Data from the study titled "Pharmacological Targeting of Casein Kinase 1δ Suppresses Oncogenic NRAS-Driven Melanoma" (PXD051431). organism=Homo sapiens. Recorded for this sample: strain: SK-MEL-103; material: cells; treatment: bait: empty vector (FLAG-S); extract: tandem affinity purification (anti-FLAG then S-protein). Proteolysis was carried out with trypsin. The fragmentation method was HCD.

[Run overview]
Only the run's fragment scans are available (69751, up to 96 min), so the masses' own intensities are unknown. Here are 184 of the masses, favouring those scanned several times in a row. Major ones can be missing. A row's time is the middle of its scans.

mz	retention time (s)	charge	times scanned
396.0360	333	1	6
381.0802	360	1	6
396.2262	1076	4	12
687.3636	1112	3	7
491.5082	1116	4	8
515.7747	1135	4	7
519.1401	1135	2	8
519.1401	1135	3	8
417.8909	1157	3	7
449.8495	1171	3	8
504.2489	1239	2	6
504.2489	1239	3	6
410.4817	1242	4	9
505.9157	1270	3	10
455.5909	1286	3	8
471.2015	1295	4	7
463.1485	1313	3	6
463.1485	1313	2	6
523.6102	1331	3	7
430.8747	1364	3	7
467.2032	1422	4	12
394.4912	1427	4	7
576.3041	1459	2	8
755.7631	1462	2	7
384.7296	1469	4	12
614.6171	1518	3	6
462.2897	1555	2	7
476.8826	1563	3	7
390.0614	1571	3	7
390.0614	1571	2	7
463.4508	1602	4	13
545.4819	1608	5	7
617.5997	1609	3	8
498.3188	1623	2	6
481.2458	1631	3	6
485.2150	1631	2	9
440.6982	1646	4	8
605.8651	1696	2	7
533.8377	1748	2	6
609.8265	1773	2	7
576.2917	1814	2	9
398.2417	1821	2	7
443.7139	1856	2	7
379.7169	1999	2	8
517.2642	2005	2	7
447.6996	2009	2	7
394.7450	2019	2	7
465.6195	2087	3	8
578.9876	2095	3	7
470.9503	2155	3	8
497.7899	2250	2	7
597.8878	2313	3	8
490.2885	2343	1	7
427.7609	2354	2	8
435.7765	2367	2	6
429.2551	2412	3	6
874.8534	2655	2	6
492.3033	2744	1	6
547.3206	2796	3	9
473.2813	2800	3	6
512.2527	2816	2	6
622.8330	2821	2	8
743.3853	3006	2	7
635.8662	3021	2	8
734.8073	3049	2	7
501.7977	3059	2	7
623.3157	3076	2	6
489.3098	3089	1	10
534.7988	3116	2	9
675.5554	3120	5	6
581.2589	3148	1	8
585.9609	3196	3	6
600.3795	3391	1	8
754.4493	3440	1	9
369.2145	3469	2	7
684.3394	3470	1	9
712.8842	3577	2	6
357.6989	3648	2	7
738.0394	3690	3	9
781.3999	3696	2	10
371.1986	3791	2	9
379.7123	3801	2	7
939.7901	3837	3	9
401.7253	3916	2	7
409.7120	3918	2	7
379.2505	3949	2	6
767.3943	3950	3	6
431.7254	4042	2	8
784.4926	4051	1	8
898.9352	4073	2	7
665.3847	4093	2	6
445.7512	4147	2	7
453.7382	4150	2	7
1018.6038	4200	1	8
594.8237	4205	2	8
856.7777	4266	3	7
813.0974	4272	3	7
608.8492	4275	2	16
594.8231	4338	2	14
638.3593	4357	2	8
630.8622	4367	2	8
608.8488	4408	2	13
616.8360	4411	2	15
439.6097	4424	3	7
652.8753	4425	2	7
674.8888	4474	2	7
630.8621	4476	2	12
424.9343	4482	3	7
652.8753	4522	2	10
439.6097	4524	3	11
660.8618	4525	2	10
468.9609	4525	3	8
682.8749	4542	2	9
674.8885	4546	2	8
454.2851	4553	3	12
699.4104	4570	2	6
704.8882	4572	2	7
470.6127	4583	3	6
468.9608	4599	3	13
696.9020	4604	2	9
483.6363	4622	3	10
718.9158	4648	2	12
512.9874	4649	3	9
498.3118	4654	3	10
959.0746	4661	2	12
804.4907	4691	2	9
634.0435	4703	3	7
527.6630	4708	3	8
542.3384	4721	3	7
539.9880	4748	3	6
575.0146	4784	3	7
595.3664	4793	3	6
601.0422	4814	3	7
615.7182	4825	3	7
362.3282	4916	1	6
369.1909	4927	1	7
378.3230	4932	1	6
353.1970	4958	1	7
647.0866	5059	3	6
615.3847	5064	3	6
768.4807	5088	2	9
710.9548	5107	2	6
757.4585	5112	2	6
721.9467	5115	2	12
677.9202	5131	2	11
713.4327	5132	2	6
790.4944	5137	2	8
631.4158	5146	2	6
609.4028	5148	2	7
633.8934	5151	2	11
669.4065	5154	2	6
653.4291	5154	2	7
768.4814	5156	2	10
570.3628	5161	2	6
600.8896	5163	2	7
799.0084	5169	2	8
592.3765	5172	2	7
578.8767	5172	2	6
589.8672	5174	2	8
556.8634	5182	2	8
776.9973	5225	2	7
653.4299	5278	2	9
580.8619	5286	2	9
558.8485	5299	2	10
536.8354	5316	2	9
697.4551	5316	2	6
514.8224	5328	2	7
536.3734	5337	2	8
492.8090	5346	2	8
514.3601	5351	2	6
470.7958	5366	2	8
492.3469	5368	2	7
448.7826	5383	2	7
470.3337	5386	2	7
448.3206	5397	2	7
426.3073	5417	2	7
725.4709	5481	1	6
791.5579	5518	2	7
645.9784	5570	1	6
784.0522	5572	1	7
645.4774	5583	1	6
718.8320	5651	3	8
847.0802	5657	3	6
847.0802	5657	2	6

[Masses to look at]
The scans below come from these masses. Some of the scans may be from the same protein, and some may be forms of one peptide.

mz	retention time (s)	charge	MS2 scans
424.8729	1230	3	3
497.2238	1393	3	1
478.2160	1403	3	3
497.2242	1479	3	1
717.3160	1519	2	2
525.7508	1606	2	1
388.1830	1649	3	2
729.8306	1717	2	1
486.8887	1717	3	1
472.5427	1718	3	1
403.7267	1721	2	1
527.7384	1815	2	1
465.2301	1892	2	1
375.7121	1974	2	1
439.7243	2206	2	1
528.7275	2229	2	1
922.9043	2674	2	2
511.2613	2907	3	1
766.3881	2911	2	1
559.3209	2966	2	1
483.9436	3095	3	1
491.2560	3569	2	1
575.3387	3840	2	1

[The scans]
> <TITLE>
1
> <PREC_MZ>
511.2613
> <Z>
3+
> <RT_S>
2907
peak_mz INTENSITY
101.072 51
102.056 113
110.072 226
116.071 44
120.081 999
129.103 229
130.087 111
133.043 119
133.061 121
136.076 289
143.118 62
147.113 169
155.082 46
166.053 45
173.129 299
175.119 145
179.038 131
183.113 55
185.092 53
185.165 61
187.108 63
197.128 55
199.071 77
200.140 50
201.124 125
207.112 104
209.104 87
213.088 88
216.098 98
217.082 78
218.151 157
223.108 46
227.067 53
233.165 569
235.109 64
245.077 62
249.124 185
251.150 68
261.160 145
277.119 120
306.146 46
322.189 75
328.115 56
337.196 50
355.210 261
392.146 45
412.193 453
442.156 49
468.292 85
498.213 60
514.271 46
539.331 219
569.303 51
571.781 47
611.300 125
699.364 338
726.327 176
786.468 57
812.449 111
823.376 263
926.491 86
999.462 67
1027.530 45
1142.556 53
Matches:
- LFEDTNLC(cam)AIHAK, probability 0.99
From: Histone H3.3 (H3-3A, P84243) (or a close relative)
Interpreted peaks:
| m/z | ion |
|---|---|
| 120.08 | imm F |
| 233.17 | a2 |
| 699.36 | y6 |
| 355.21 | y3 |
| 129.10 | y1-H2O |
| 110.07 | imm H |
| 539.33 | y5 |
| 249.12 | internal FE-CO |
| 147.11 | y1 |
| 218.15 | y2 |
| 261.16 | b2 |
| 201.12 | y2-NH3 |
| 277.12 | internal FE |
| 133.04 | imm C(cam) |
| 102.06 | imm E |
| 130.09 | y1-NH3 |
| 812.45 | y7 |
| 216.10 | internal TN |
| 209.10 | internal HA |
| 926.49 | y8 |
| 468.29 | y4 |
| 217.08 | internal DT |
| 199.07 | internal DT-H2O |
| 322.19 | internal AIH |
| 251.15 | internal IH |
| 245.08 | internal ED |
| 1142.56 | y10 |
| 227.07 | internal ED-H2O |
| 200.14 | y2-H2O |
| 571.78 | y10^2+ |
| 514.27 | y9^2+ |
| 392.15 | internal FED |
| 1027.53 | y9 |

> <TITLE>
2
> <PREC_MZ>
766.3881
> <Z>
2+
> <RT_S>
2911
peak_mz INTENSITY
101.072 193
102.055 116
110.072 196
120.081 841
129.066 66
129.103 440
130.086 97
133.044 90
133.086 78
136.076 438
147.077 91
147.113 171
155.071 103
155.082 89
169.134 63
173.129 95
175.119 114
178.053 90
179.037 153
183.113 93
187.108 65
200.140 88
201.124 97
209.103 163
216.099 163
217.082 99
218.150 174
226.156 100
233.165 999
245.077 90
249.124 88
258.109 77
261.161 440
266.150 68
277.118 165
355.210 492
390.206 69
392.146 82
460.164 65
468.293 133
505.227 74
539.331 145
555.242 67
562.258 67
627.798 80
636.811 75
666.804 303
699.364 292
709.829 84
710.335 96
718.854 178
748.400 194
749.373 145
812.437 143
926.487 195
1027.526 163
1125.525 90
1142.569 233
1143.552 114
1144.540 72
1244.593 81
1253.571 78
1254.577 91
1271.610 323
Same neutral mass as scan 1, in a different charge state and at about the same time. The peaks in common include scan 1's y3, y4, y5, y6, y7, y8, y9 and y10.
Matches:
- LFEDTNLC(cam)AIHAK, probability 0.99
From: Histone H3.3 (H3-3A, P84243) (or a close relative)
Interpreted peaks:
| m/z | ion |
|---|---|
| 233.17 | a2 |
| 120.08 | imm F |
| 355.21 | y3 |
| 129.10 | y1-H2O |
| 261.16 | b2 |
| 1271.61 | y11 |
| 699.36 | y6 |
| 1142.57 | y10 |
| 110.07 | imm H |
| 926.49 | y8 |
| 218.15 | y2 |
| 147.11 | y1 |
| 277.12 | internal FE |
| 209.10 | internal HA |
| 216.10 | internal TN |
| 1027.53 | y9 |
| 539.33 | y5 |
| 812.44 | y7 |
| 468.29 | y4 |
| 102.06 | imm E |
| 217.08 | internal DT |
| 201.12 | y2-NH3 |
| 130.09 | y1-NH3 |
| 1254.58 | y11-NH3 |
| 1125.53 | y10-NH3 |
| 245.08 | internal ED |
| 133.04 | imm C(cam) |
| 200.14 | y2-H2O |
| 249.12 | internal FE-CO |
| 392.15 | internal FED |
| 627.80 | y11-NH3^2+ |
| 505.23 | b4 |
| 390.21 | b3 |

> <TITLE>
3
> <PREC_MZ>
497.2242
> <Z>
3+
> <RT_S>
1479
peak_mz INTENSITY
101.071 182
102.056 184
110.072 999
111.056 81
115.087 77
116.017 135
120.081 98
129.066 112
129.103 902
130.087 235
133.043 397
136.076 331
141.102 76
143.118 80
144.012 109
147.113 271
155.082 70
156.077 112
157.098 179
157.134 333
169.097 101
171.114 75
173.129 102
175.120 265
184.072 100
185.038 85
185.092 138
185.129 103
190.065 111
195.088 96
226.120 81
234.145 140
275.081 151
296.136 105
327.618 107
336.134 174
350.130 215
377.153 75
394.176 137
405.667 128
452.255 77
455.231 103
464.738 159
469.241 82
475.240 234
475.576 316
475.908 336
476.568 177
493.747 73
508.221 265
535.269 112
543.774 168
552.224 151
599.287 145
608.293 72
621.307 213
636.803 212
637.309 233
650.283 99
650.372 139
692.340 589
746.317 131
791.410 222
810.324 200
Matches:
- (cam)-C(cam)GETGHVAINC(cam)SK, probability 0.90
From: CCHC-type zinc finger nucleic acid binding protein (CNBP, P62633)
Interpreted peaks:
| m/z | ion |
|---|---|
| 110.07 | imm H |
| 129.10 | y1-H2O |
| 692.34 | y6 |
| 133.04 | imm C(cam) |
| 147.11 | y1 |
| 508.22 | y4 |
| 130.09 | y1-NH3 |
| 637.31 | y12^2+ isotope |
| 791.41 | y7 |
| 350.13 | b6^2+ |
| 621.31 | y5 |
| 636.80 | y12^2+ |
| 102.06 | imm E |
| 543.77 | y10^2+ |
| 464.74 | y8^2+ |
| 275.08 | b2 |
| 599.29 | y11-H2O^2+ |
| 234.15 | y2 |
| 394.18 | y3 |
| 190.07 | a1 |
| 296.14 | internal TGH |
| 377.15 | y3-NH3 |
| 608.29 | y11^2+ |

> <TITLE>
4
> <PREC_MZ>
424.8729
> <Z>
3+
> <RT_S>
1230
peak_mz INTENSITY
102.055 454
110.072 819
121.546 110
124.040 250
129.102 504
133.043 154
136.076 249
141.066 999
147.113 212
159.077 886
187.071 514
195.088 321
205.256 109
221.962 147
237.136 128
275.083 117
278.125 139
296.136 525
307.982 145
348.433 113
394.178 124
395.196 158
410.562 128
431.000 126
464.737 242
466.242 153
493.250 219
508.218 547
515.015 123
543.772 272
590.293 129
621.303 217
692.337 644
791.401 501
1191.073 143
Relative to scan 3, this peptide measures about 217.05 Da lighter. Recurring here: scan 3's y1, y3, y4, y5, y6, y7, y8^2+ and y10^2+.
Matches:
- GETGHVAINC(cam)SK, probability 0.99
From: CCHC-type zinc finger nucleic acid binding protein (CNBP, P62633)
Interpreted peaks:
| m/z | ion |
|---|---|
| 159.08 | a2 |
| 110.07 | imm H |
| 692.34 | y6 |
| 508.22 | y4 |
| 296.14 | internal TGH |
| 187.07 | b2 |
| 129.10 | y1-H2O |
| 791.40 | y7 |
| 102.06 | imm E |
| 195.09 | internal GH |
| 543.77 | y10^2+ |
| 464.74 | y8^2+ |
| 493.25 | y9^2+ |
| 621.30 | y5 |
| 147.11 | y1 |
| 133.04 | imm C(cam) |
| 278.13 | internal TGH-H2O |
| 237.14 | internal HV |
| 394.18 | y3 |
| 275.08 | internal NC(cam) |

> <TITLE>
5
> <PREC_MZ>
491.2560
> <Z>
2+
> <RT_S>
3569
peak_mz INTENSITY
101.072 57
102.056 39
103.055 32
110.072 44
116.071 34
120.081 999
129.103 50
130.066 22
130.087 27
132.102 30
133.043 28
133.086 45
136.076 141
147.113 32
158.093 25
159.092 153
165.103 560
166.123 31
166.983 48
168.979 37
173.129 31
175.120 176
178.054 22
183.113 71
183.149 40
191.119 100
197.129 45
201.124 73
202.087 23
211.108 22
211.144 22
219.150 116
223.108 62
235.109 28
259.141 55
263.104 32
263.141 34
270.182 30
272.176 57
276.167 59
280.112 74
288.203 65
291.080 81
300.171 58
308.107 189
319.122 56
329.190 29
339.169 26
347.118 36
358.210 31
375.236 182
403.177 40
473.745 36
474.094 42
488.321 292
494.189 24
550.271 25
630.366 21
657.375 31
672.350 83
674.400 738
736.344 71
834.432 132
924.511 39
Matches:
- FC(cam)WIVTR, probability 0.99
From: Unconventional myosin-Id (MYO1D, O94832)
Interpreted peaks:
| m/z | ion |
|---|---|
| 120.08 | imm F |
| 674.40 | y5 |
| 488.32 | y4 |
| 308.11 | b2 |
| 375.24 | y3 |
| 175.12 | y1 |
| 159.09 | imm W |
| 834.43 | y6 |
| 280.11 | a2 |
| 201.12 | internal VT |
| 183.11 | internal VT-H2O |
| 276.17 | y2 |
| 300.17 | internal WI |
| 272.18 | internal WI-CO |
| 319.12 | internal C(cam)W-CO |
| 259.14 | y2-NH3 |
| 347.12 | internal C(cam)W |
| 657.38 | y5-NH3 |
| 358.21 | y3-NH3 |
| 173.13 | internal VT-CO |
| 329.19 | y5-NH3^2+ |
| 133.04 | imm C(cam) |
| 158.09 | y1-NH3 |
| 494.19 | b3 |

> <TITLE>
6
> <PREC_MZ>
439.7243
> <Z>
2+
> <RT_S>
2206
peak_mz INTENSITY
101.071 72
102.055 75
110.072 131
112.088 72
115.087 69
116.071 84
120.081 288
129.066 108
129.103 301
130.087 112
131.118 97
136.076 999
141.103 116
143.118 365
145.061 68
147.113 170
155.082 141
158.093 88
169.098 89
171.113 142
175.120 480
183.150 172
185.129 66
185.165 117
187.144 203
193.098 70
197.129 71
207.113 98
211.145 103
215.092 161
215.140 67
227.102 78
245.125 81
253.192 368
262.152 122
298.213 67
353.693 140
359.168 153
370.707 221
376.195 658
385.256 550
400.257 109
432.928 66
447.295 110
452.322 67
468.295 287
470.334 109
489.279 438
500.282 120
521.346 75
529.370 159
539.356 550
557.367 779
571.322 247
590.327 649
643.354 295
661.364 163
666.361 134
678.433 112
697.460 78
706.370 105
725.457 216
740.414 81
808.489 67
Matches:
- SGYADPLR, probability 0.98
From: Homeobox protein Hox-B6 (HOXB6, P17509)
Interpreted peaks:
| m/z | ion |
|---|---|
| 136.08 | imm Y |
| 385.26 | y3 |
| 175.12 | y1 |
| 571.32 | y5 |
| 500.28 | y4 |
| 158.09 | y1-NH3 |
| 112.09 | imm R-NH3 |
| 145.06 | b2 |

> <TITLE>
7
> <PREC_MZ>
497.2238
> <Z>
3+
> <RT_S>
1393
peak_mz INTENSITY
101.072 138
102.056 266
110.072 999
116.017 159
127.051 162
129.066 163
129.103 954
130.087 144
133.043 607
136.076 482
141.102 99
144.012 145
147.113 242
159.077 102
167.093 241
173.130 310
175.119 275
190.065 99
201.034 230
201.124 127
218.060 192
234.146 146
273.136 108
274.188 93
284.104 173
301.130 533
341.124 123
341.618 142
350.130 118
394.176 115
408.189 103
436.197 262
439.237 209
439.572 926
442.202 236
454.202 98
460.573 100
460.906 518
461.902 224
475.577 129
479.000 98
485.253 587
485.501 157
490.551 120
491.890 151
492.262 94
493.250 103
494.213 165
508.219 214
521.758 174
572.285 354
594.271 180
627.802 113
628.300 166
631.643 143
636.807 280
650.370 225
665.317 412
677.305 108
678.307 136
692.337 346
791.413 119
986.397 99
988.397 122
Same precursor as scan 3. A modification may sit on another residue here, which would move the fragments between the two sites. Recurring here: scan 3's b6^2+, y1, y2, y3, y4, y6 and y7.
Matches:
- C(cam)GETGH(cam)VAINC(cam)SK, probability 0.90
From: CCHC-type zinc finger nucleic acid binding protein (CNBP, P62633)
Interpreted peaks:
| m/z | ion |
|---|---|
| 110.07 | imm H |
| 129.10 | y1-H2O |
| 133.04 | a1 |
| 665.32 | y12^2+ |
| 572.29 | y10^2+ |
| 692.34 | y6 |
| 636.81 | y11^2+ |
| 102.06 | imm E |
| 147.11 | y1 |
| 508.22 | y4 |
| 218.06 | b2 |
| 521.76 | y9^2+ |
| 628.30 | y11-H2O^2+ isotope |
| 234.15 | y2 |
| 130.09 | y1-NH3 |
| 341.12 | b6-H2O^2+ |
| 791.41 | y7 |
| 350.13 | b6^2+ |
| 394.18 | y3 |
| 627.80 | y11-H2O^2+ |
| 493.25 | y8^2+ |
| 190.07 | a2 |

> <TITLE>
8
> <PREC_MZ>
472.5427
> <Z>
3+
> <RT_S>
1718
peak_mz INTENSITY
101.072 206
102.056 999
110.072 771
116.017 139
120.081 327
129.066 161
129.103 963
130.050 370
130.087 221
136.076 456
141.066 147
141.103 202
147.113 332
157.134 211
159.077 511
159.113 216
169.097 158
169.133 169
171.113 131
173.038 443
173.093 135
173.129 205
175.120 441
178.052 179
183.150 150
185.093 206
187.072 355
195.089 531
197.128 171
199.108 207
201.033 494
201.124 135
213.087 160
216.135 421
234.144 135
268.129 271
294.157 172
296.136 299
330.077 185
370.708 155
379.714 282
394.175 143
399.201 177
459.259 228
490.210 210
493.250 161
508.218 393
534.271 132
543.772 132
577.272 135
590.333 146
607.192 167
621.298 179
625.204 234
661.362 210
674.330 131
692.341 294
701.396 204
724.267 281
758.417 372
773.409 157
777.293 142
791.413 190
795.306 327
Relative to scan 7, this peptide measures about 74.04 Da lighter. Recurring here: that scan's y1, y2, y3, y4, y6 and y7.
Matches:
- C(pyrocam)GETGHVAINC(cam)SK, probability 0.75
From: CCHC-type zinc finger nucleic acid binding protein (CNBP, P62633), if the peptide is right
Interpreted peaks:
| m/z | ion |
|---|---|
| 102.06 | imm E |
| 129.10 | y1-H2O |
| 110.07 | imm H |
| 201.03 | b2 |
| 173.04 | a2 |
| 216.14 | y2-H2O |
| 508.22 | y4 |
| 147.11 | y1 |
| 795.31 | b8 |
| 296.14 | internal TGH |
| 692.34 | y6 |
| 724.27 | b7 |
| 625.20 | b6 |
| 130.09 | y1-NH3 |
| 490.21 | y4-H2O |
| 791.41 | y7 |
| 330.08 | b3 |
| 621.30 | y5 |
| 294.16 | internal GHV |
| 607.19 | b6-H2O |
| 493.25 | y9^2+ |
| 773.41 | y7-H2O |
| 394.18 | y3 |
| 777.29 | b8-H2O |
| 116.02 | a1 |
| 234.14 | y2 |
| 543.77 | y10^2+ |
| 674.33 | y6-H2O |

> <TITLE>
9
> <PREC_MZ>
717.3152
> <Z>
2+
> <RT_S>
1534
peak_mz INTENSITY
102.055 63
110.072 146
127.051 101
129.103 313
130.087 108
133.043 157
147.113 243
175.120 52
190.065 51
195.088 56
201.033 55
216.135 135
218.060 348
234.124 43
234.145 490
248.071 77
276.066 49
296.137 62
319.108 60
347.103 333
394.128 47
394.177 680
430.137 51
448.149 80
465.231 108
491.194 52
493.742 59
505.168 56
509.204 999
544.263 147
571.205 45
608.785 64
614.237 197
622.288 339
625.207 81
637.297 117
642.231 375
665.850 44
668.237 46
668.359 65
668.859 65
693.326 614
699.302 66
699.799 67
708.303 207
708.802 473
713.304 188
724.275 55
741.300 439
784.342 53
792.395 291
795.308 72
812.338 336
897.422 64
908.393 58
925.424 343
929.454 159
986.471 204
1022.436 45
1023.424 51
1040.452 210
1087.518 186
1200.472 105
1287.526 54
Relative to scan 7, the neutral mass is about 56.03 Da lighter. Recurring here: scan 7's b2, y1, y2 and y3. Shifted by that mass, divided by the ion's charge: that scan's y8^2+ to 465.23, y9^2+ to 493.74, y10^2+ to 544.26, y11^2+ to 608.79, y12^2+ to 637.30.
Matches:
- C(cam)GETGHVAIN(deam)C(cam)SK, probability 0.99
From: CCHC-type zinc finger nucleic acid binding protein (CNBP, P62633)
Interpreted peaks:
| m/z | ion |
|---|---|
| 509.20 | y4 |
| 394.18 | y3 |
| 693.33 | y6 |
| 234.15 | y2 |
| 708.80 | parent-NH3^2+ |
| 741.30 | b7 |
| 642.23 | b6 |
| 218.06 | b2 |
| 925.42 | b9 |
| 622.29 | y5 |
| 812.34 | b8 |
| 347.10 | b3 |
| 129.10 | y1-H2O |
| 792.40 | y7 |
| 147.11 | y1 |
| 1040.45 | b10 |
| 708.30 | parent-H2O^2+ |
| 986.47 | y9 |
| 614.24 | a6 |
| 713.30 | a7 |
| 1087.52 | y10 |
| 929.45 | y8 |
| 133.04 | a1 |
| 544.26 | y10^2+ |
| 110.07 | imm H |
| 216.14 | y2-H2O |
| 637.30 | y12^2+ |
| 465.23 | y8^2+ |
| 130.09 | y1-NH3 |
| 1200.47 | b11 |
| 448.15 | b4 |
| 248.07 | internal C(cam)S |
| 608.79 | y11^2+ |
| 897.42 | a9 |
| 102.06 | imm E |
| 296.14 | internal TGH |
| 319.11 | a3 |
| 493.74 | y9^2+ |
| 505.17 | b5 |
| 195.09 | internal GH |
| 784.34 | a8 |
| 491.19 | y4-H2O |
| 1023.42 | b10-NH3 |
| 190.07 | a2 |
| 430.14 | b4-H2O |
| 276.07 | internal N(deam)C(cam) |
| 1022.44 | b10-H2O |

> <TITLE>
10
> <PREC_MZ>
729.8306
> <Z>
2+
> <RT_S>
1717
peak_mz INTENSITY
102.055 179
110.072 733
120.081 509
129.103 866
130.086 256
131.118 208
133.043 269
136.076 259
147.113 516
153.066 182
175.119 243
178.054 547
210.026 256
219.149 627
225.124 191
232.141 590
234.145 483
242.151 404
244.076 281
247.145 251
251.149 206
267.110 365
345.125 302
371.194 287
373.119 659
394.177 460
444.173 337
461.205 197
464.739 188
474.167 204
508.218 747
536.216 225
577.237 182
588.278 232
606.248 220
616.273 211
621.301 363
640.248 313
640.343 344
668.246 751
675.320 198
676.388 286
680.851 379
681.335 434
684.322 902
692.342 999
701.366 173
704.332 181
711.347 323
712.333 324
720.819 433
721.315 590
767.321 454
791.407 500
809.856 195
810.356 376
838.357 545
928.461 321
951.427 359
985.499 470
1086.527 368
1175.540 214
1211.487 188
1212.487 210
Relative to scan 7, this peptide measures about 31.00 Da lighter. Shared peaks include that scan's y1, y2, y3, y4, y6 and y7.
Matches:
- (+26)-C(cam)GETGHVAINC(cam)SK, probability 0.90
From: CCHC-type zinc finger nucleic acid binding protein (CNBP, P62633)
Interpreted peaks:
| m/z | ion |
|---|---|
| 692.34 | y6 |
| 129.10 | y1-H2O |
| 668.25 | b6 |
| 508.22 | y4 |
| 110.07 | imm H |
| 373.12 | b3 |
| 721.32 | parent-NH3^2+ |
| 838.36 | b8 |
| 147.11 | y1 |
| 791.41 | y7 |
| 234.15 | y2 |
| 985.50 | y9 |
| 394.18 | y3 |
| 767.32 | b7 |
| 720.82 | parent-H2O^2+ |
| 810.36 | a8 |
| 1086.53 | y10 |
| 621.30 | y5 |
| 951.43 | b9 |
| 928.46 | y8 |
| 640.25 | a6 |
| 345.13 | a3 |
| 244.08 | b2 |
| 133.04 | imm C(cam) |
| 130.09 | y1-NH3 |
| 474.17 | b4 |
| 675.32 | y6-NH3 |
| 464.74 | y8^2+ |
| 102.06 | imm E |

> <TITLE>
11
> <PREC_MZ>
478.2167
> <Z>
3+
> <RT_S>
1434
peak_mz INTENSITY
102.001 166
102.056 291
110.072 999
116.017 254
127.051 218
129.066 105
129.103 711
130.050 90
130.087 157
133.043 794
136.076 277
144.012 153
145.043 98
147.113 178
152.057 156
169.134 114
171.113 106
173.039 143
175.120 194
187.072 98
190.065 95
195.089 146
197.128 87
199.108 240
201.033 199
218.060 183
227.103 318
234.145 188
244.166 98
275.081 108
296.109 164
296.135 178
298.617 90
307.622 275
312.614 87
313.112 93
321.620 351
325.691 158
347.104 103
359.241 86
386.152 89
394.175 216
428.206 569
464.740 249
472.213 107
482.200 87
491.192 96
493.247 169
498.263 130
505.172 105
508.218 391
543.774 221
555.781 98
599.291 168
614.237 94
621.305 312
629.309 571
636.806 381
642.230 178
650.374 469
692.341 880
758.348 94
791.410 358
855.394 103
Compared with scan 7, the neutral mass is about 57.02 Da lighter. Recurring here: scan 7's b2, y1, y2, y3, y4, y6 and y7. Shifted by that mass, divided by the ion's charge: scan 7's b6^2+ to 321.62, y8^2+ to 464.74, y9^2+ to 493.25, y10^2+ to 543.77, y12^2+ to 636.81.
Matches:
- C(cam)GETGHVAINC(cam)SK, probability 0.99
From: CCHC-type zinc finger nucleic acid binding protein (CNBP, P62633)
Interpreted peaks:
| m/z | ion |
|---|---|
| 110.07 | imm H |
| 692.34 | y6 |
| 133.04 | a1 |
| 129.10 | y1-H2O |
| 508.22 | y4 |
| 636.81 | y12^2+ |
| 791.41 | y7 |
| 321.62 | b6^2+ |
| 621.31 | y5 |
| 102.06 | imm E |
| 464.74 | y8^2+ |
| 543.77 | y10^2+ |
| 394.18 | y3 |
| 234.15 | y2 |
| 218.06 | b2 |
| 296.14 | internal TGH |
| 642.23 | b6 |
| 147.11 | y1 |
| 493.25 | y9^2+ |
| 599.29 | y11-H2O^2+ |
| 130.09 | y1-NH3 |
| 195.09 | internal GH |
| 275.08 | internal NC(cam) |
| 472.21 | parent-H2O^3+ |
| 171.11 | internal VA |
| 505.17 | b5 |
| 347.10 | b3 |
| 187.07 | internal GE |
| 491.19 | y4-NH3 |
| 190.07 | a2 |
| 614.24 | a6 |
| 312.61 | b6-H2O^2+ |

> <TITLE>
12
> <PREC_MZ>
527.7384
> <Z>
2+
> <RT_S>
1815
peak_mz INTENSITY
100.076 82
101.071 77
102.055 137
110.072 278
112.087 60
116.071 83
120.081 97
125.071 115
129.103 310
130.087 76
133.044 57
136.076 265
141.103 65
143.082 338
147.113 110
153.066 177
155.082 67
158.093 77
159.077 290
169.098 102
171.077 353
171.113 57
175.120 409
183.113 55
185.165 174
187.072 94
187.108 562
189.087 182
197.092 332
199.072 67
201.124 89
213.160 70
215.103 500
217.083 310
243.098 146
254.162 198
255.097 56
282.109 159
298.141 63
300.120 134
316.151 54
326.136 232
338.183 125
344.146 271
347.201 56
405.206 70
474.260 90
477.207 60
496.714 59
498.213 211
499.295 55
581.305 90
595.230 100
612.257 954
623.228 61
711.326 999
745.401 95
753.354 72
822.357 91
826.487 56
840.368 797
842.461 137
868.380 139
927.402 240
Matches:
- (+26)-TSEVNC(cam)YR, probability 0.85
From: CCHC-type zinc finger nucleic acid binding protein (CNBP, P62633)
Interpreted peaks:
| m/z | ion |
|---|---|
| 711.33 | y5 |
| 612.26 | y4 |
| 840.37 | y6 |
| 187.11 | a2 |
| 215.10 | b2 |
| 175.12 | y1 |
| 197.09 | b2-H2O |
| 217.08 | internal SE |
| 344.15 | b3 |
| 136.08 | imm Y |
| 927.40 | y7 |
| 326.14 | b3-H2O |
| 498.21 | y3 |
| 189.09 | internal SE-CO |
| 102.06 | imm E |
| 338.18 | y2 |
| 595.23 | y4-NH3 |
| 822.36 | y6-H2O |
| 100.08 | a1 |
| 158.09 | y1-NH3 |
| 199.07 | internal SE-H2O |
| 112.09 | imm R-NH3 |
| 133.04 | imm C(cam) |
| 316.15 | a3 |

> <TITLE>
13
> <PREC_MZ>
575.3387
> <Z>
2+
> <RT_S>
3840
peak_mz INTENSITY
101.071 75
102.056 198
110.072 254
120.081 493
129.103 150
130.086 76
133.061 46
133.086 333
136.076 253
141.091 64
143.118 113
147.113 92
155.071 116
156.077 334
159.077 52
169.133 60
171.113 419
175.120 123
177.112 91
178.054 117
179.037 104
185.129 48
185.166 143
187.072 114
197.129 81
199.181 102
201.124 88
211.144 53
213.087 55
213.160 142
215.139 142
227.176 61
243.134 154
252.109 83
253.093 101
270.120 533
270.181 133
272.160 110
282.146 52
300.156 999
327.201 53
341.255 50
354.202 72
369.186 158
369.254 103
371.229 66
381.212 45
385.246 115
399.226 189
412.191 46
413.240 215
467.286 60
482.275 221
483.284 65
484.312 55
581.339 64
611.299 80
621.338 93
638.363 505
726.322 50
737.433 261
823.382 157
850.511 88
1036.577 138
Matches:
- IGELVGVLVNH, probability 0.99
From: Unconventional myosin-Id (MYO1D, O94832)
Interpreted peaks:
| m/z | ion |
|---|---|
| 300.16 | b3 |
| 270.12 | y2 |
| 638.36 | y6 |
| 171.11 | b2 |
| 156.08 | y1 |
| 737.43 | y7 |
| 110.07 | imm H |
| 482.28 | y4 |
| 413.24 | b4 |
| 102.06 | imm E |
| 399.23 | internal GELV |
| 369.19 | y3 |
| 243.13 | internal EL |
| 185.17 | internal LV-CO |
| 213.16 | internal LV |
| 215.14 | internal EL-CO |
| 1036.58 | y10 |
| 270.18 | internal LVG |
| 385.25 | a4 |
| 187.07 | internal GE |
| 143.12 | a2 |
| 272.16 | a3 |
| 253.09 | y2-NH3 |
| 621.34 | y6-NH3 |
| 850.51 | y8 |
| 252.11 | y2-H2O |
| 581.34 | y5 |
| 327.20 | internal LVN |
| 282.15 | b3-H2O |
| 159.08 | internal GE-CO |

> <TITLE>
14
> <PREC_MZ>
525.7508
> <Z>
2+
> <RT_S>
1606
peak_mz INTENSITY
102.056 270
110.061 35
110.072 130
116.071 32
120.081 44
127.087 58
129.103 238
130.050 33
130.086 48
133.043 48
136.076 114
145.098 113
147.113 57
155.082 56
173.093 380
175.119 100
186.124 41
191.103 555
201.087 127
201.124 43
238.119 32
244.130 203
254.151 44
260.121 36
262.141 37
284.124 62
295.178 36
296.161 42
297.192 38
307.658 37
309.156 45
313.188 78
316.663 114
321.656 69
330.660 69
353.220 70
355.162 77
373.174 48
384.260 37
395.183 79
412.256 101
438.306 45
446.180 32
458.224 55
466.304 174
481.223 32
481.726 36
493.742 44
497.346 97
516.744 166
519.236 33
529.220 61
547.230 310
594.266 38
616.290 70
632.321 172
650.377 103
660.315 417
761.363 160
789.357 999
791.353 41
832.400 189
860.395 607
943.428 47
Matches:
- REC(cam)TIEATA, probability 0.99
From: CCHC-type zinc finger nucleic acid binding protein (CNBP, P62633)
Interpreted peaks:
| m/z | ion |
|---|---|
| 789.36 | b6 |
| 860.40 | b7 |
| 191.10 | y2 |
| 660.32 | b5 |
| 173.09 | y2-H2O |
| 547.23 | b4 |
| 102.06 | imm E |
| 244.13 | y3-H2O |
| 832.40 | a7 |
| 632.32 | a5 |
| 516.74 | parent-H2O^2+ |
| 761.36 | a6 |
| 201.09 | internal EA |
| 395.18 | b6^2+ |
| 330.66 | b5^2+ |
| 321.66 | b5-H2O^2+ |
| 529.22 | b4-H2O |
| 133.04 | imm C(cam) |
| 373.17 | y4-H2O |
| 943.43 | b8-H2O |
| 262.14 | y3 |
| 481.73 | b8^2+ isotope |
| 519.24 | a4 |
| 446.18 | b3 |
| 481.22 | b8^2+ |

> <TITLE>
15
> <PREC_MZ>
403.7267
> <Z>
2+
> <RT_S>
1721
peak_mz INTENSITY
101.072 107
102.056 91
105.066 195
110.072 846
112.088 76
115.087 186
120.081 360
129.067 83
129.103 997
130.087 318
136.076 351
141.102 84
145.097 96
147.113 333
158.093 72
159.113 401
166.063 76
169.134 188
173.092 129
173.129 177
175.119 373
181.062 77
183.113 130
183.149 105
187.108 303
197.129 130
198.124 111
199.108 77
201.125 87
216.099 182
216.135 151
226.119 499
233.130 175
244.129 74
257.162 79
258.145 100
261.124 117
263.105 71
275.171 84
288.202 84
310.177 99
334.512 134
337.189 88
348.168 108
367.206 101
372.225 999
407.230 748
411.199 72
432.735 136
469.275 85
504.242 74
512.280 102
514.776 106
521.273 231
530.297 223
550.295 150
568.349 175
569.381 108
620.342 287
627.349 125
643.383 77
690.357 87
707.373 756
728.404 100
Matches:
- VSVNPYK, probability 0.99
From: Unconventional myosin-Id (MYO1D, O94832)
Interpreted peaks:
| m/z | ion |
|---|---|
| 129.10 | y1-H2O |
| 707.37 | y6 |
| 407.23 | y3 |
| 159.11 | a2 |
| 136.08 | imm Y |
| 147.11 | y1 |
| 130.09 | y1-NH3 |
| 187.11 | b2 |
| 620.34 | y5 |
| 521.27 | y4 |
| 310.18 | y2 |
| 504.24 | y4-NH3 |

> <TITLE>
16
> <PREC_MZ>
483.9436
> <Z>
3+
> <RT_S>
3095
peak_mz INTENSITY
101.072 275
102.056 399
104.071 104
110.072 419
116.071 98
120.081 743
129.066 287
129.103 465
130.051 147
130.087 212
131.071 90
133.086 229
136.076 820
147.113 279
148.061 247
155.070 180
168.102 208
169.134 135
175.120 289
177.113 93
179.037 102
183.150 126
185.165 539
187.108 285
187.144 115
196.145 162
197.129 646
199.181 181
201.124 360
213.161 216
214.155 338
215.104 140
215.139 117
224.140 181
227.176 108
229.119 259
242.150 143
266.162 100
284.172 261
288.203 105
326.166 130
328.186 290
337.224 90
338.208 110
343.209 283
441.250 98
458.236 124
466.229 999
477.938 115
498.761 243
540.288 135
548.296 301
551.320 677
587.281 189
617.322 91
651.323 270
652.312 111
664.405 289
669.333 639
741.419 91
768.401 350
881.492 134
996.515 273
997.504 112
Matches:
- QIIVDLVEQQHK, probability 0.99
From: Unconventional myosin-Id (MYO1D, O94832)
Interpreted peaks:
| m/z | ion |
|---|---|
| 551.32 | b5-H2O |
| 669.33 | y5 |
| 129.10 | y1-H2O |
| 110.07 | imm H |
| 102.06 | imm E |
| 768.40 | y6 |
| 214.16 | a2 |
| 548.30 | y9^2+ |
| 328.19 | internal IVD |
| 664.41 | b6-H2O |
| 147.11 | y1 |
| 101.07 | a1 |
| 996.52 | y8 |
| 651.32 | y5-H2O |
| 284.17 | y2 |
| 498.76 | y8^2+ |
| 130.09 | y1-NH3 |
| 224.14 | b2-H2O |
| 242.15 | b2 |
| 540.29 | y4 |
| 881.49 | y7 |
| 326.17 | y5-H2O^2+ |
| 477.94 | parent-H2O^3+ |
| 652.31 | y5-NH3 |
| 338.21 | b3-NH3 |
| 266.16 | y2-H2O |
| 441.25 | y7^2+ |
| 337.22 | b3-H2O |

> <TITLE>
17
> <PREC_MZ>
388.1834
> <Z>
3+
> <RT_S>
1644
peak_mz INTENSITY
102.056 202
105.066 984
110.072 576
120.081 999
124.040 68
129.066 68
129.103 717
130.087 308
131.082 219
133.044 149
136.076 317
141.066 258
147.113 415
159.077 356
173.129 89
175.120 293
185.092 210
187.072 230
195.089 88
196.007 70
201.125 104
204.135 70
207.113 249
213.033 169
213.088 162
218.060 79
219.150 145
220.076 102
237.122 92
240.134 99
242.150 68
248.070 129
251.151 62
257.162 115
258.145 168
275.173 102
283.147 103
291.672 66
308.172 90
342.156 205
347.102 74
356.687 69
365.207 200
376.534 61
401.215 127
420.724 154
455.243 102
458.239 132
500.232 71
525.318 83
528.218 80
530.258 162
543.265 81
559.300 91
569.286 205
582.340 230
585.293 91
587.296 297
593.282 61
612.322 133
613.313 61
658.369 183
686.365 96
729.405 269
Matches:
- SC(cam)GEFGHIQK, probability 0.99
From: CCHC-type zinc finger nucleic acid binding protein (CNBP, P62633)
Interpreted peaks:
| m/z | ion |
|---|---|
| 120.08 | imm F |
| 129.10 | y1-H2O |
| 110.07 | imm H |
| 147.11 | y1 |
| 130.09 | y1-NH3 |
| 729.41 | y6 |
| 582.34 | y5 |
| 342.16 | internal FGH |
| 102.06 | imm E |
| 365.21 | y6^2+ |
| 258.15 | y2-NH3 |
| 420.72 | y7-H2O^2+ |
| 133.04 | imm C(cam) |
| 458.24 | y8^2+ |
| 248.07 | b2 |
| 257.16 | y2-H2O |
| 220.08 | a2 |
| 275.17 | y2 |
| 455.24 | internal FGHI |
| 308.17 | internal GHI |
| 525.32 | y4 |
| 347.10 | internal C(cam)GE |
| 291.67 | y5^2+ |

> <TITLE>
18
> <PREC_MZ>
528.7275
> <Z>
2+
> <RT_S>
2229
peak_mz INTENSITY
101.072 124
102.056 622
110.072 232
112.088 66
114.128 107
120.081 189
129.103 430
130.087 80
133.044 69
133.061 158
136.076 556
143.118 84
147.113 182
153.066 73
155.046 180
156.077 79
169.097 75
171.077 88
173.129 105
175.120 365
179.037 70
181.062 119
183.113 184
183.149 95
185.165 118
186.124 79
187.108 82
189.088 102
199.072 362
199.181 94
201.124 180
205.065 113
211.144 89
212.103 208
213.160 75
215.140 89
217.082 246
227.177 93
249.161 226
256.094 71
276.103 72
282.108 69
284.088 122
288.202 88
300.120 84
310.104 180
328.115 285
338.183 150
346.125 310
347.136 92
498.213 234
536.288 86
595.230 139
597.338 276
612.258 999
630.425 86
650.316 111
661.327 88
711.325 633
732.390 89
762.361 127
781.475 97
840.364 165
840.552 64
Relative to scan 12, the neutral mass is about 1.98 Da heavier. The peaks in common include scan 12's y1, y2, y3, y4, y5 and y6. Moved by the same mass: scan 12's b2 to 217.08, b3 to 346.13.
Matches:
- (fo)-TSEVNC(cam)YR, probability 0.80
- TS(fo)EVNC(cam)YR, probability 0.05
These differ only in where the modification sits.
From: CCHC-type zinc finger nucleic acid binding protein (CNBP, P62633)
Interpreted peaks (first sequence):
| m/z | ion |
|---|---|
| 612.26 | y4 |
| 711.33 | y5 |
| 102.06 | a1 |
| 136.08 | imm Y |
| 175.12 | y1 |
| 199.07 | b2-H2O |
| 346.13 | b3 |
| 328.12 | b3-H2O |
| 217.08 | b2 |
| 498.21 | y3 |
| 840.36 | y6 |
| 338.18 | y2 |
| 595.23 | y4-NH3 |
| 189.09 | a2 |
| 133.04 | imm C(cam) |
| 112.09 | imm R-NH3 |

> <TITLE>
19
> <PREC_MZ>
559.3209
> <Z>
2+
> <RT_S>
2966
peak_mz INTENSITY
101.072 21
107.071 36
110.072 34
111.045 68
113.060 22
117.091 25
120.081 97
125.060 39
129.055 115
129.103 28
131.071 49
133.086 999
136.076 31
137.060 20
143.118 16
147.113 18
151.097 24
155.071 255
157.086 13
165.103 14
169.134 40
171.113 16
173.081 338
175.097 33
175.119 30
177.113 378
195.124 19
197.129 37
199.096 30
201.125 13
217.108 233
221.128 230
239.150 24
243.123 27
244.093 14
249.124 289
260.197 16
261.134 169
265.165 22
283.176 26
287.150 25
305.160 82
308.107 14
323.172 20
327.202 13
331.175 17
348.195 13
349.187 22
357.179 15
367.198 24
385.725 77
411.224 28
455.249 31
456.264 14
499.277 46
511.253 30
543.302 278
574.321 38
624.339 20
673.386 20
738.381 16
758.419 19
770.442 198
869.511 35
Matches:
- TFVPVANELK, probability 0.99
From: Unconventional myosin-Id (MYO1D, O94832)
Interpreted peaks:
| m/z | ion |
|---|---|
| 249.12 | b2 |
| 221.13 | a2 |
| 770.44 | y7 |
| 120.08 | imm F |
| 385.73 | y7^2+ |
| 574.32 | y5 |
| 869.51 | y8 |
| 511.25 | internal PVANE |
| 129.10 | y1-H2O |
| 673.39 | y6 |
| 624.34 | internal PVANEL |
| 147.11 | y1 |
| 260.20 | y2 |
| 357.18 | internal NEL |
| 348.20 | b3 |

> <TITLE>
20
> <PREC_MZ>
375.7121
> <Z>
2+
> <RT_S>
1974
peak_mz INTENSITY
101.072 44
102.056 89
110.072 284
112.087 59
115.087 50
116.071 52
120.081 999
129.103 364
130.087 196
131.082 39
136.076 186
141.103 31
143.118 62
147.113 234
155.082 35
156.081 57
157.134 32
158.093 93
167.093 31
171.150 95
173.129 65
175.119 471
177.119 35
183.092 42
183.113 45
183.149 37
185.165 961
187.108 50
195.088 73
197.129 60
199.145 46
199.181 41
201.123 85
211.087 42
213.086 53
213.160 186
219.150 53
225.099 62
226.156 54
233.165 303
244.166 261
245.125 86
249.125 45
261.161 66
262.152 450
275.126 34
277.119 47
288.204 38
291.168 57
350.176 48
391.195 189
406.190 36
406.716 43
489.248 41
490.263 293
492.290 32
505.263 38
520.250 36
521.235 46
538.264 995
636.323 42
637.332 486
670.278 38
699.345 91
Matches:
- IFQASGK, probability 0.90
From: Integrin alpha-9 (ITGA9, Q13797)
Interpreted peaks:
| m/z | ion |
|---|---|
| 120.08 | imm F |
| 637.33 | y6 |
| 129.10 | y1-H2O |
| 233.17 | a2 |
| 490.26 | y5 |
| 147.11 | y1 |
| 130.09 | y1-NH3 |
| 261.16 | b2 |
| 291.17 | y3 |
| 187.11 | y2-NH3 |
| 101.07 | imm Q |

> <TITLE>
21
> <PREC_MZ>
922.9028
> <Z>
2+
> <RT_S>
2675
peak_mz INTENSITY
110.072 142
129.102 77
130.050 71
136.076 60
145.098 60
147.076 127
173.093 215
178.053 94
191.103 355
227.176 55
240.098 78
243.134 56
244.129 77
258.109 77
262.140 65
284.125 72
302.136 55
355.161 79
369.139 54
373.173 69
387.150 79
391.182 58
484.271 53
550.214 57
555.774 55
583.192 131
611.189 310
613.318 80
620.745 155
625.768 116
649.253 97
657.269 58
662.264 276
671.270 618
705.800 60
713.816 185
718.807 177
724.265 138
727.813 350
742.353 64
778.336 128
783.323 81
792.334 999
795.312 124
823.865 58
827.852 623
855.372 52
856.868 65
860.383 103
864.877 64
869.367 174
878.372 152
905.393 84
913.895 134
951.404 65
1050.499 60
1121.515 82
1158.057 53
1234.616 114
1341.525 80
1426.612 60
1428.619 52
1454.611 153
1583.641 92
Against scan 14, this peptide measures about 794.30 Da heavier. Recurring here: scan 14's y2 and y3. Moved by the same mass, divided by the ion's charge: that scan's b4 to 1341.53 (b12 here), b5 to 1454.61 (b13 here), b5^2+ to 727.81 (b13^2+ here), b6 to 1583.64 (b14 here), b6^2+ to 792.33 (b14^2+ here).
Matches:
- C(pyrocam)GESGHLAREC(cam)TIEATA, probability 0.70
From: CCHC-type zinc finger nucleic acid binding protein (CNBP, P62633), if the peptide is right
Interpreted peaks:
| m/z | ion |
|---|---|
| 792.33 | b14^2+ |
| 827.85 | b15^2+ |
| 671.27 | b12^2+ |
| 191.10 | y2 |
| 727.81 | b13^2+ |
| 611.19 | b6 |
| 662.26 | b12-H2O^2+ |
| 173.09 | y2-H2O |
| 718.81 | b13-H2O^2+ |
| 869.37 | b16-H2O^2+ |
| 620.75 | b11^2+ |
| 1454.61 | b13 |
| 878.37 | b16^2+ |
| 110.07 | imm H |
| 724.27 | b7 |
| 913.90 | parent-H2O^2+ |
| 583.19 | a6 |
| 795.31 | b8 |
| 1234.62 | y11 |
| 1583.64 | b14 |
| 1121.52 | y10 |
| 783.32 | b14-H2O^2+ |
| 1341.53 | b12 |
| 244.13 | y3-H2O |
| 284.13 | internal EAT-H2O |
| 373.17 | y4-H2O |
| 951.40 | b9 |
| 262.14 | y3 |
| 1050.50 | y9 |
| 1426.61 | a13 |
| 391.18 | y4 |
| 243.13 | internal IE |
| 302.14 | internal EAT |

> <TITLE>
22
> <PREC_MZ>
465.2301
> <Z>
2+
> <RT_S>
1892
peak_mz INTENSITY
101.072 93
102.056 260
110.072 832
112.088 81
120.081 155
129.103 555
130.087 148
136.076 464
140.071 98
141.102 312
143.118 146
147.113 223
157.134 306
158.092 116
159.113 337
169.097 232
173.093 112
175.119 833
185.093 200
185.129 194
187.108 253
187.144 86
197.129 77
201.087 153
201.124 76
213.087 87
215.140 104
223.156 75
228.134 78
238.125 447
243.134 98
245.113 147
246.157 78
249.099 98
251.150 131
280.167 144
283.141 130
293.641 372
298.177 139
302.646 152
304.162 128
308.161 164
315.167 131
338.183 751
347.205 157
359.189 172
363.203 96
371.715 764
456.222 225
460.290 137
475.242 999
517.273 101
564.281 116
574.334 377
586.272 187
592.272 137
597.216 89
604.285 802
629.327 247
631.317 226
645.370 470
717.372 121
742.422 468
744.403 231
Matches:
- EPVEHYR, probability 0.90
From: Lysoplasmalogenase TMEM86A (TMEM86A, Q8N2M4)
Interpreted peaks:
| m/z | ion |
|---|---|
| 475.24 | y3 |
| 175.12 | y1 |
| 110.07 | imm H |
| 604.29 | y4 |
| 338.18 | y2 |
| 136.08 | imm Y |
| 293.64 | y4-H2O^2+ |
| 102.06 | a1 |
| 456.22 | parent-H2O^2+ |
| 586.27 | y4-H2O |
| 308.16 | b3-H2O |
| 302.65 | y4^2+ |
| 298.18 | a3 |
| 592.27 | b5 |
| 564.28 | a5 |
| 158.09 | y1-NH3 |
| 112.09 | imm R-NH3 |
| 197.13 | internal PV |

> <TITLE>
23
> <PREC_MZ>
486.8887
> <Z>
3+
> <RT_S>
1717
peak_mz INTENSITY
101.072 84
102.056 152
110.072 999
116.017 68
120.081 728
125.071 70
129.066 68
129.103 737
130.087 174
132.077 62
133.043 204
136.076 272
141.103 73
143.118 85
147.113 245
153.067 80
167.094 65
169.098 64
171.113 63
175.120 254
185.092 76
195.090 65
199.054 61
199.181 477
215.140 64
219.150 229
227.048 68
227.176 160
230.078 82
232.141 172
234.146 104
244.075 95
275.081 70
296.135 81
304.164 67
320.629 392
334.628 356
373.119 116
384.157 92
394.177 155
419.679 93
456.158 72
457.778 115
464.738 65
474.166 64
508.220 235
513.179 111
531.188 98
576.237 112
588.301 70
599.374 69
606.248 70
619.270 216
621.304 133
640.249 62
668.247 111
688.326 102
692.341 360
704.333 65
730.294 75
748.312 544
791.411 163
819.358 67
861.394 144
The same neutral mass as scan 10, at another charge and at about the same time. The peaks in common include scan 10's y1, y2, y3, y4, y5, y6, y7 and y8^2+.
Matches:
- (+26)-C(cam)GETGHVAINC(cam)SK, probability 0.90
From: CCHC-type zinc finger nucleic acid binding protein (CNBP, P62633)
Interpreted peaks:
| m/z | ion |
|---|---|
| 110.07 | imm H |
| 129.10 | y1-H2O |
| 692.34 | y6 |
| 334.63 | b6^2+ |
| 147.11 | y1 |
| 508.22 | y4 |
| 133.04 | imm C(cam) |
| 130.09 | y1-NH3 |
| 791.41 | y7 |
| 394.18 | y3 |
| 102.06 | imm E |
| 621.30 | y5 |
| 373.12 | b3 |
| 513.18 | b5-H2O |
| 668.25 | b6 |
| 234.15 | y2 |
| 531.19 | b5 |
| 244.08 | b2 |
| 419.68 | b8^2+ |
| 384.16 | b7^2+ |
| 296.14 | internal TGH |
| 456.16 | b4-H2O |
| 464.74 | y8^2+ |
| 474.17 | b4 |
| 640.25 | a6 |

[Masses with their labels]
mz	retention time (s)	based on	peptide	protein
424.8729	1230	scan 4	GETGHVAINC(cam)SK	CNBP
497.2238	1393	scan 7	C(cam)GETGH(cam)VAINC(cam)SK	CNBP
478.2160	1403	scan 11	C(cam)GETGHVAINC(cam)SK	CNBP
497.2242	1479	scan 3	(cam)-C(cam)GETGHVAINC(cam)SK	CNBP
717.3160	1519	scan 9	C(cam)GETGHVAIN(deam)C(cam)SK	CNBP
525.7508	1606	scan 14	REC(cam)TIEATA	CNBP
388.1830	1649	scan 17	SC(cam)GEFGHIQK	CNBP
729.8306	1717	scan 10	(+26)-C(cam)GETGHVAINC(cam)SK	CNBP
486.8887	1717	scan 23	(+26)-C(cam)GETGHVAINC(cam)SK	CNBP
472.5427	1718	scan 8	C(pyrocam)GETGHVAINC(cam)SK (uncertain)	CNBP, if the peptide is right
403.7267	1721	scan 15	VSVNPYK	MYO1D
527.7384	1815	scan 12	(+26)-TSEVNC(cam)YR	CNBP
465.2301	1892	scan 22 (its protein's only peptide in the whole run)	EPVEHYR	TMEM86A (rests on one peptide)
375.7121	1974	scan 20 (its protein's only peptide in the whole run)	IFQASGK	ITGA9 (rests on one peptide)
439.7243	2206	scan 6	SGYADPLR	HOXB6
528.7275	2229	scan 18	(fo)-TSEVNC(cam)YR (site uncertain)	CNBP
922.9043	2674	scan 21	C(pyrocam)GESGHLAREC(cam)TIEATA (uncertain)	CNBP, if the peptide is right
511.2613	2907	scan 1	LFEDTNLC(cam)AIHAK	H3-3A (or a close relative)
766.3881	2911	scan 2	LFEDTNLC(cam)AIHAK	H3-3A (or a close relative)
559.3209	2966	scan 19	TFVPVANELK	MYO1D
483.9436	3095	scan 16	QIIVDLVEQQHK	MYO1D
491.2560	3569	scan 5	FC(cam)WIVTR	MYO1D
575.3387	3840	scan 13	IGELVGVLVNH	MYO1D

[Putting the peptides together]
- Scans 3, 4, 7, 9, 10, 11, 12, 14, 17, 18 and 23: 5 peptides of CCHC-type zinc finger nucleic acid binding protein (CNBP, P62633). These scans cover residues 121-130, 140-160 and 169-177 of its 177 residues. Scans 8 and 21 may belong here too.
- Scans 5, 13, 15, 16 and 19: 5 peptides of Unconventional myosin-Id (MYO1D, O94832). These scans cover residues 47-53, 352-358, 439-450, 840-849 and 942-952 of its 1006 residues.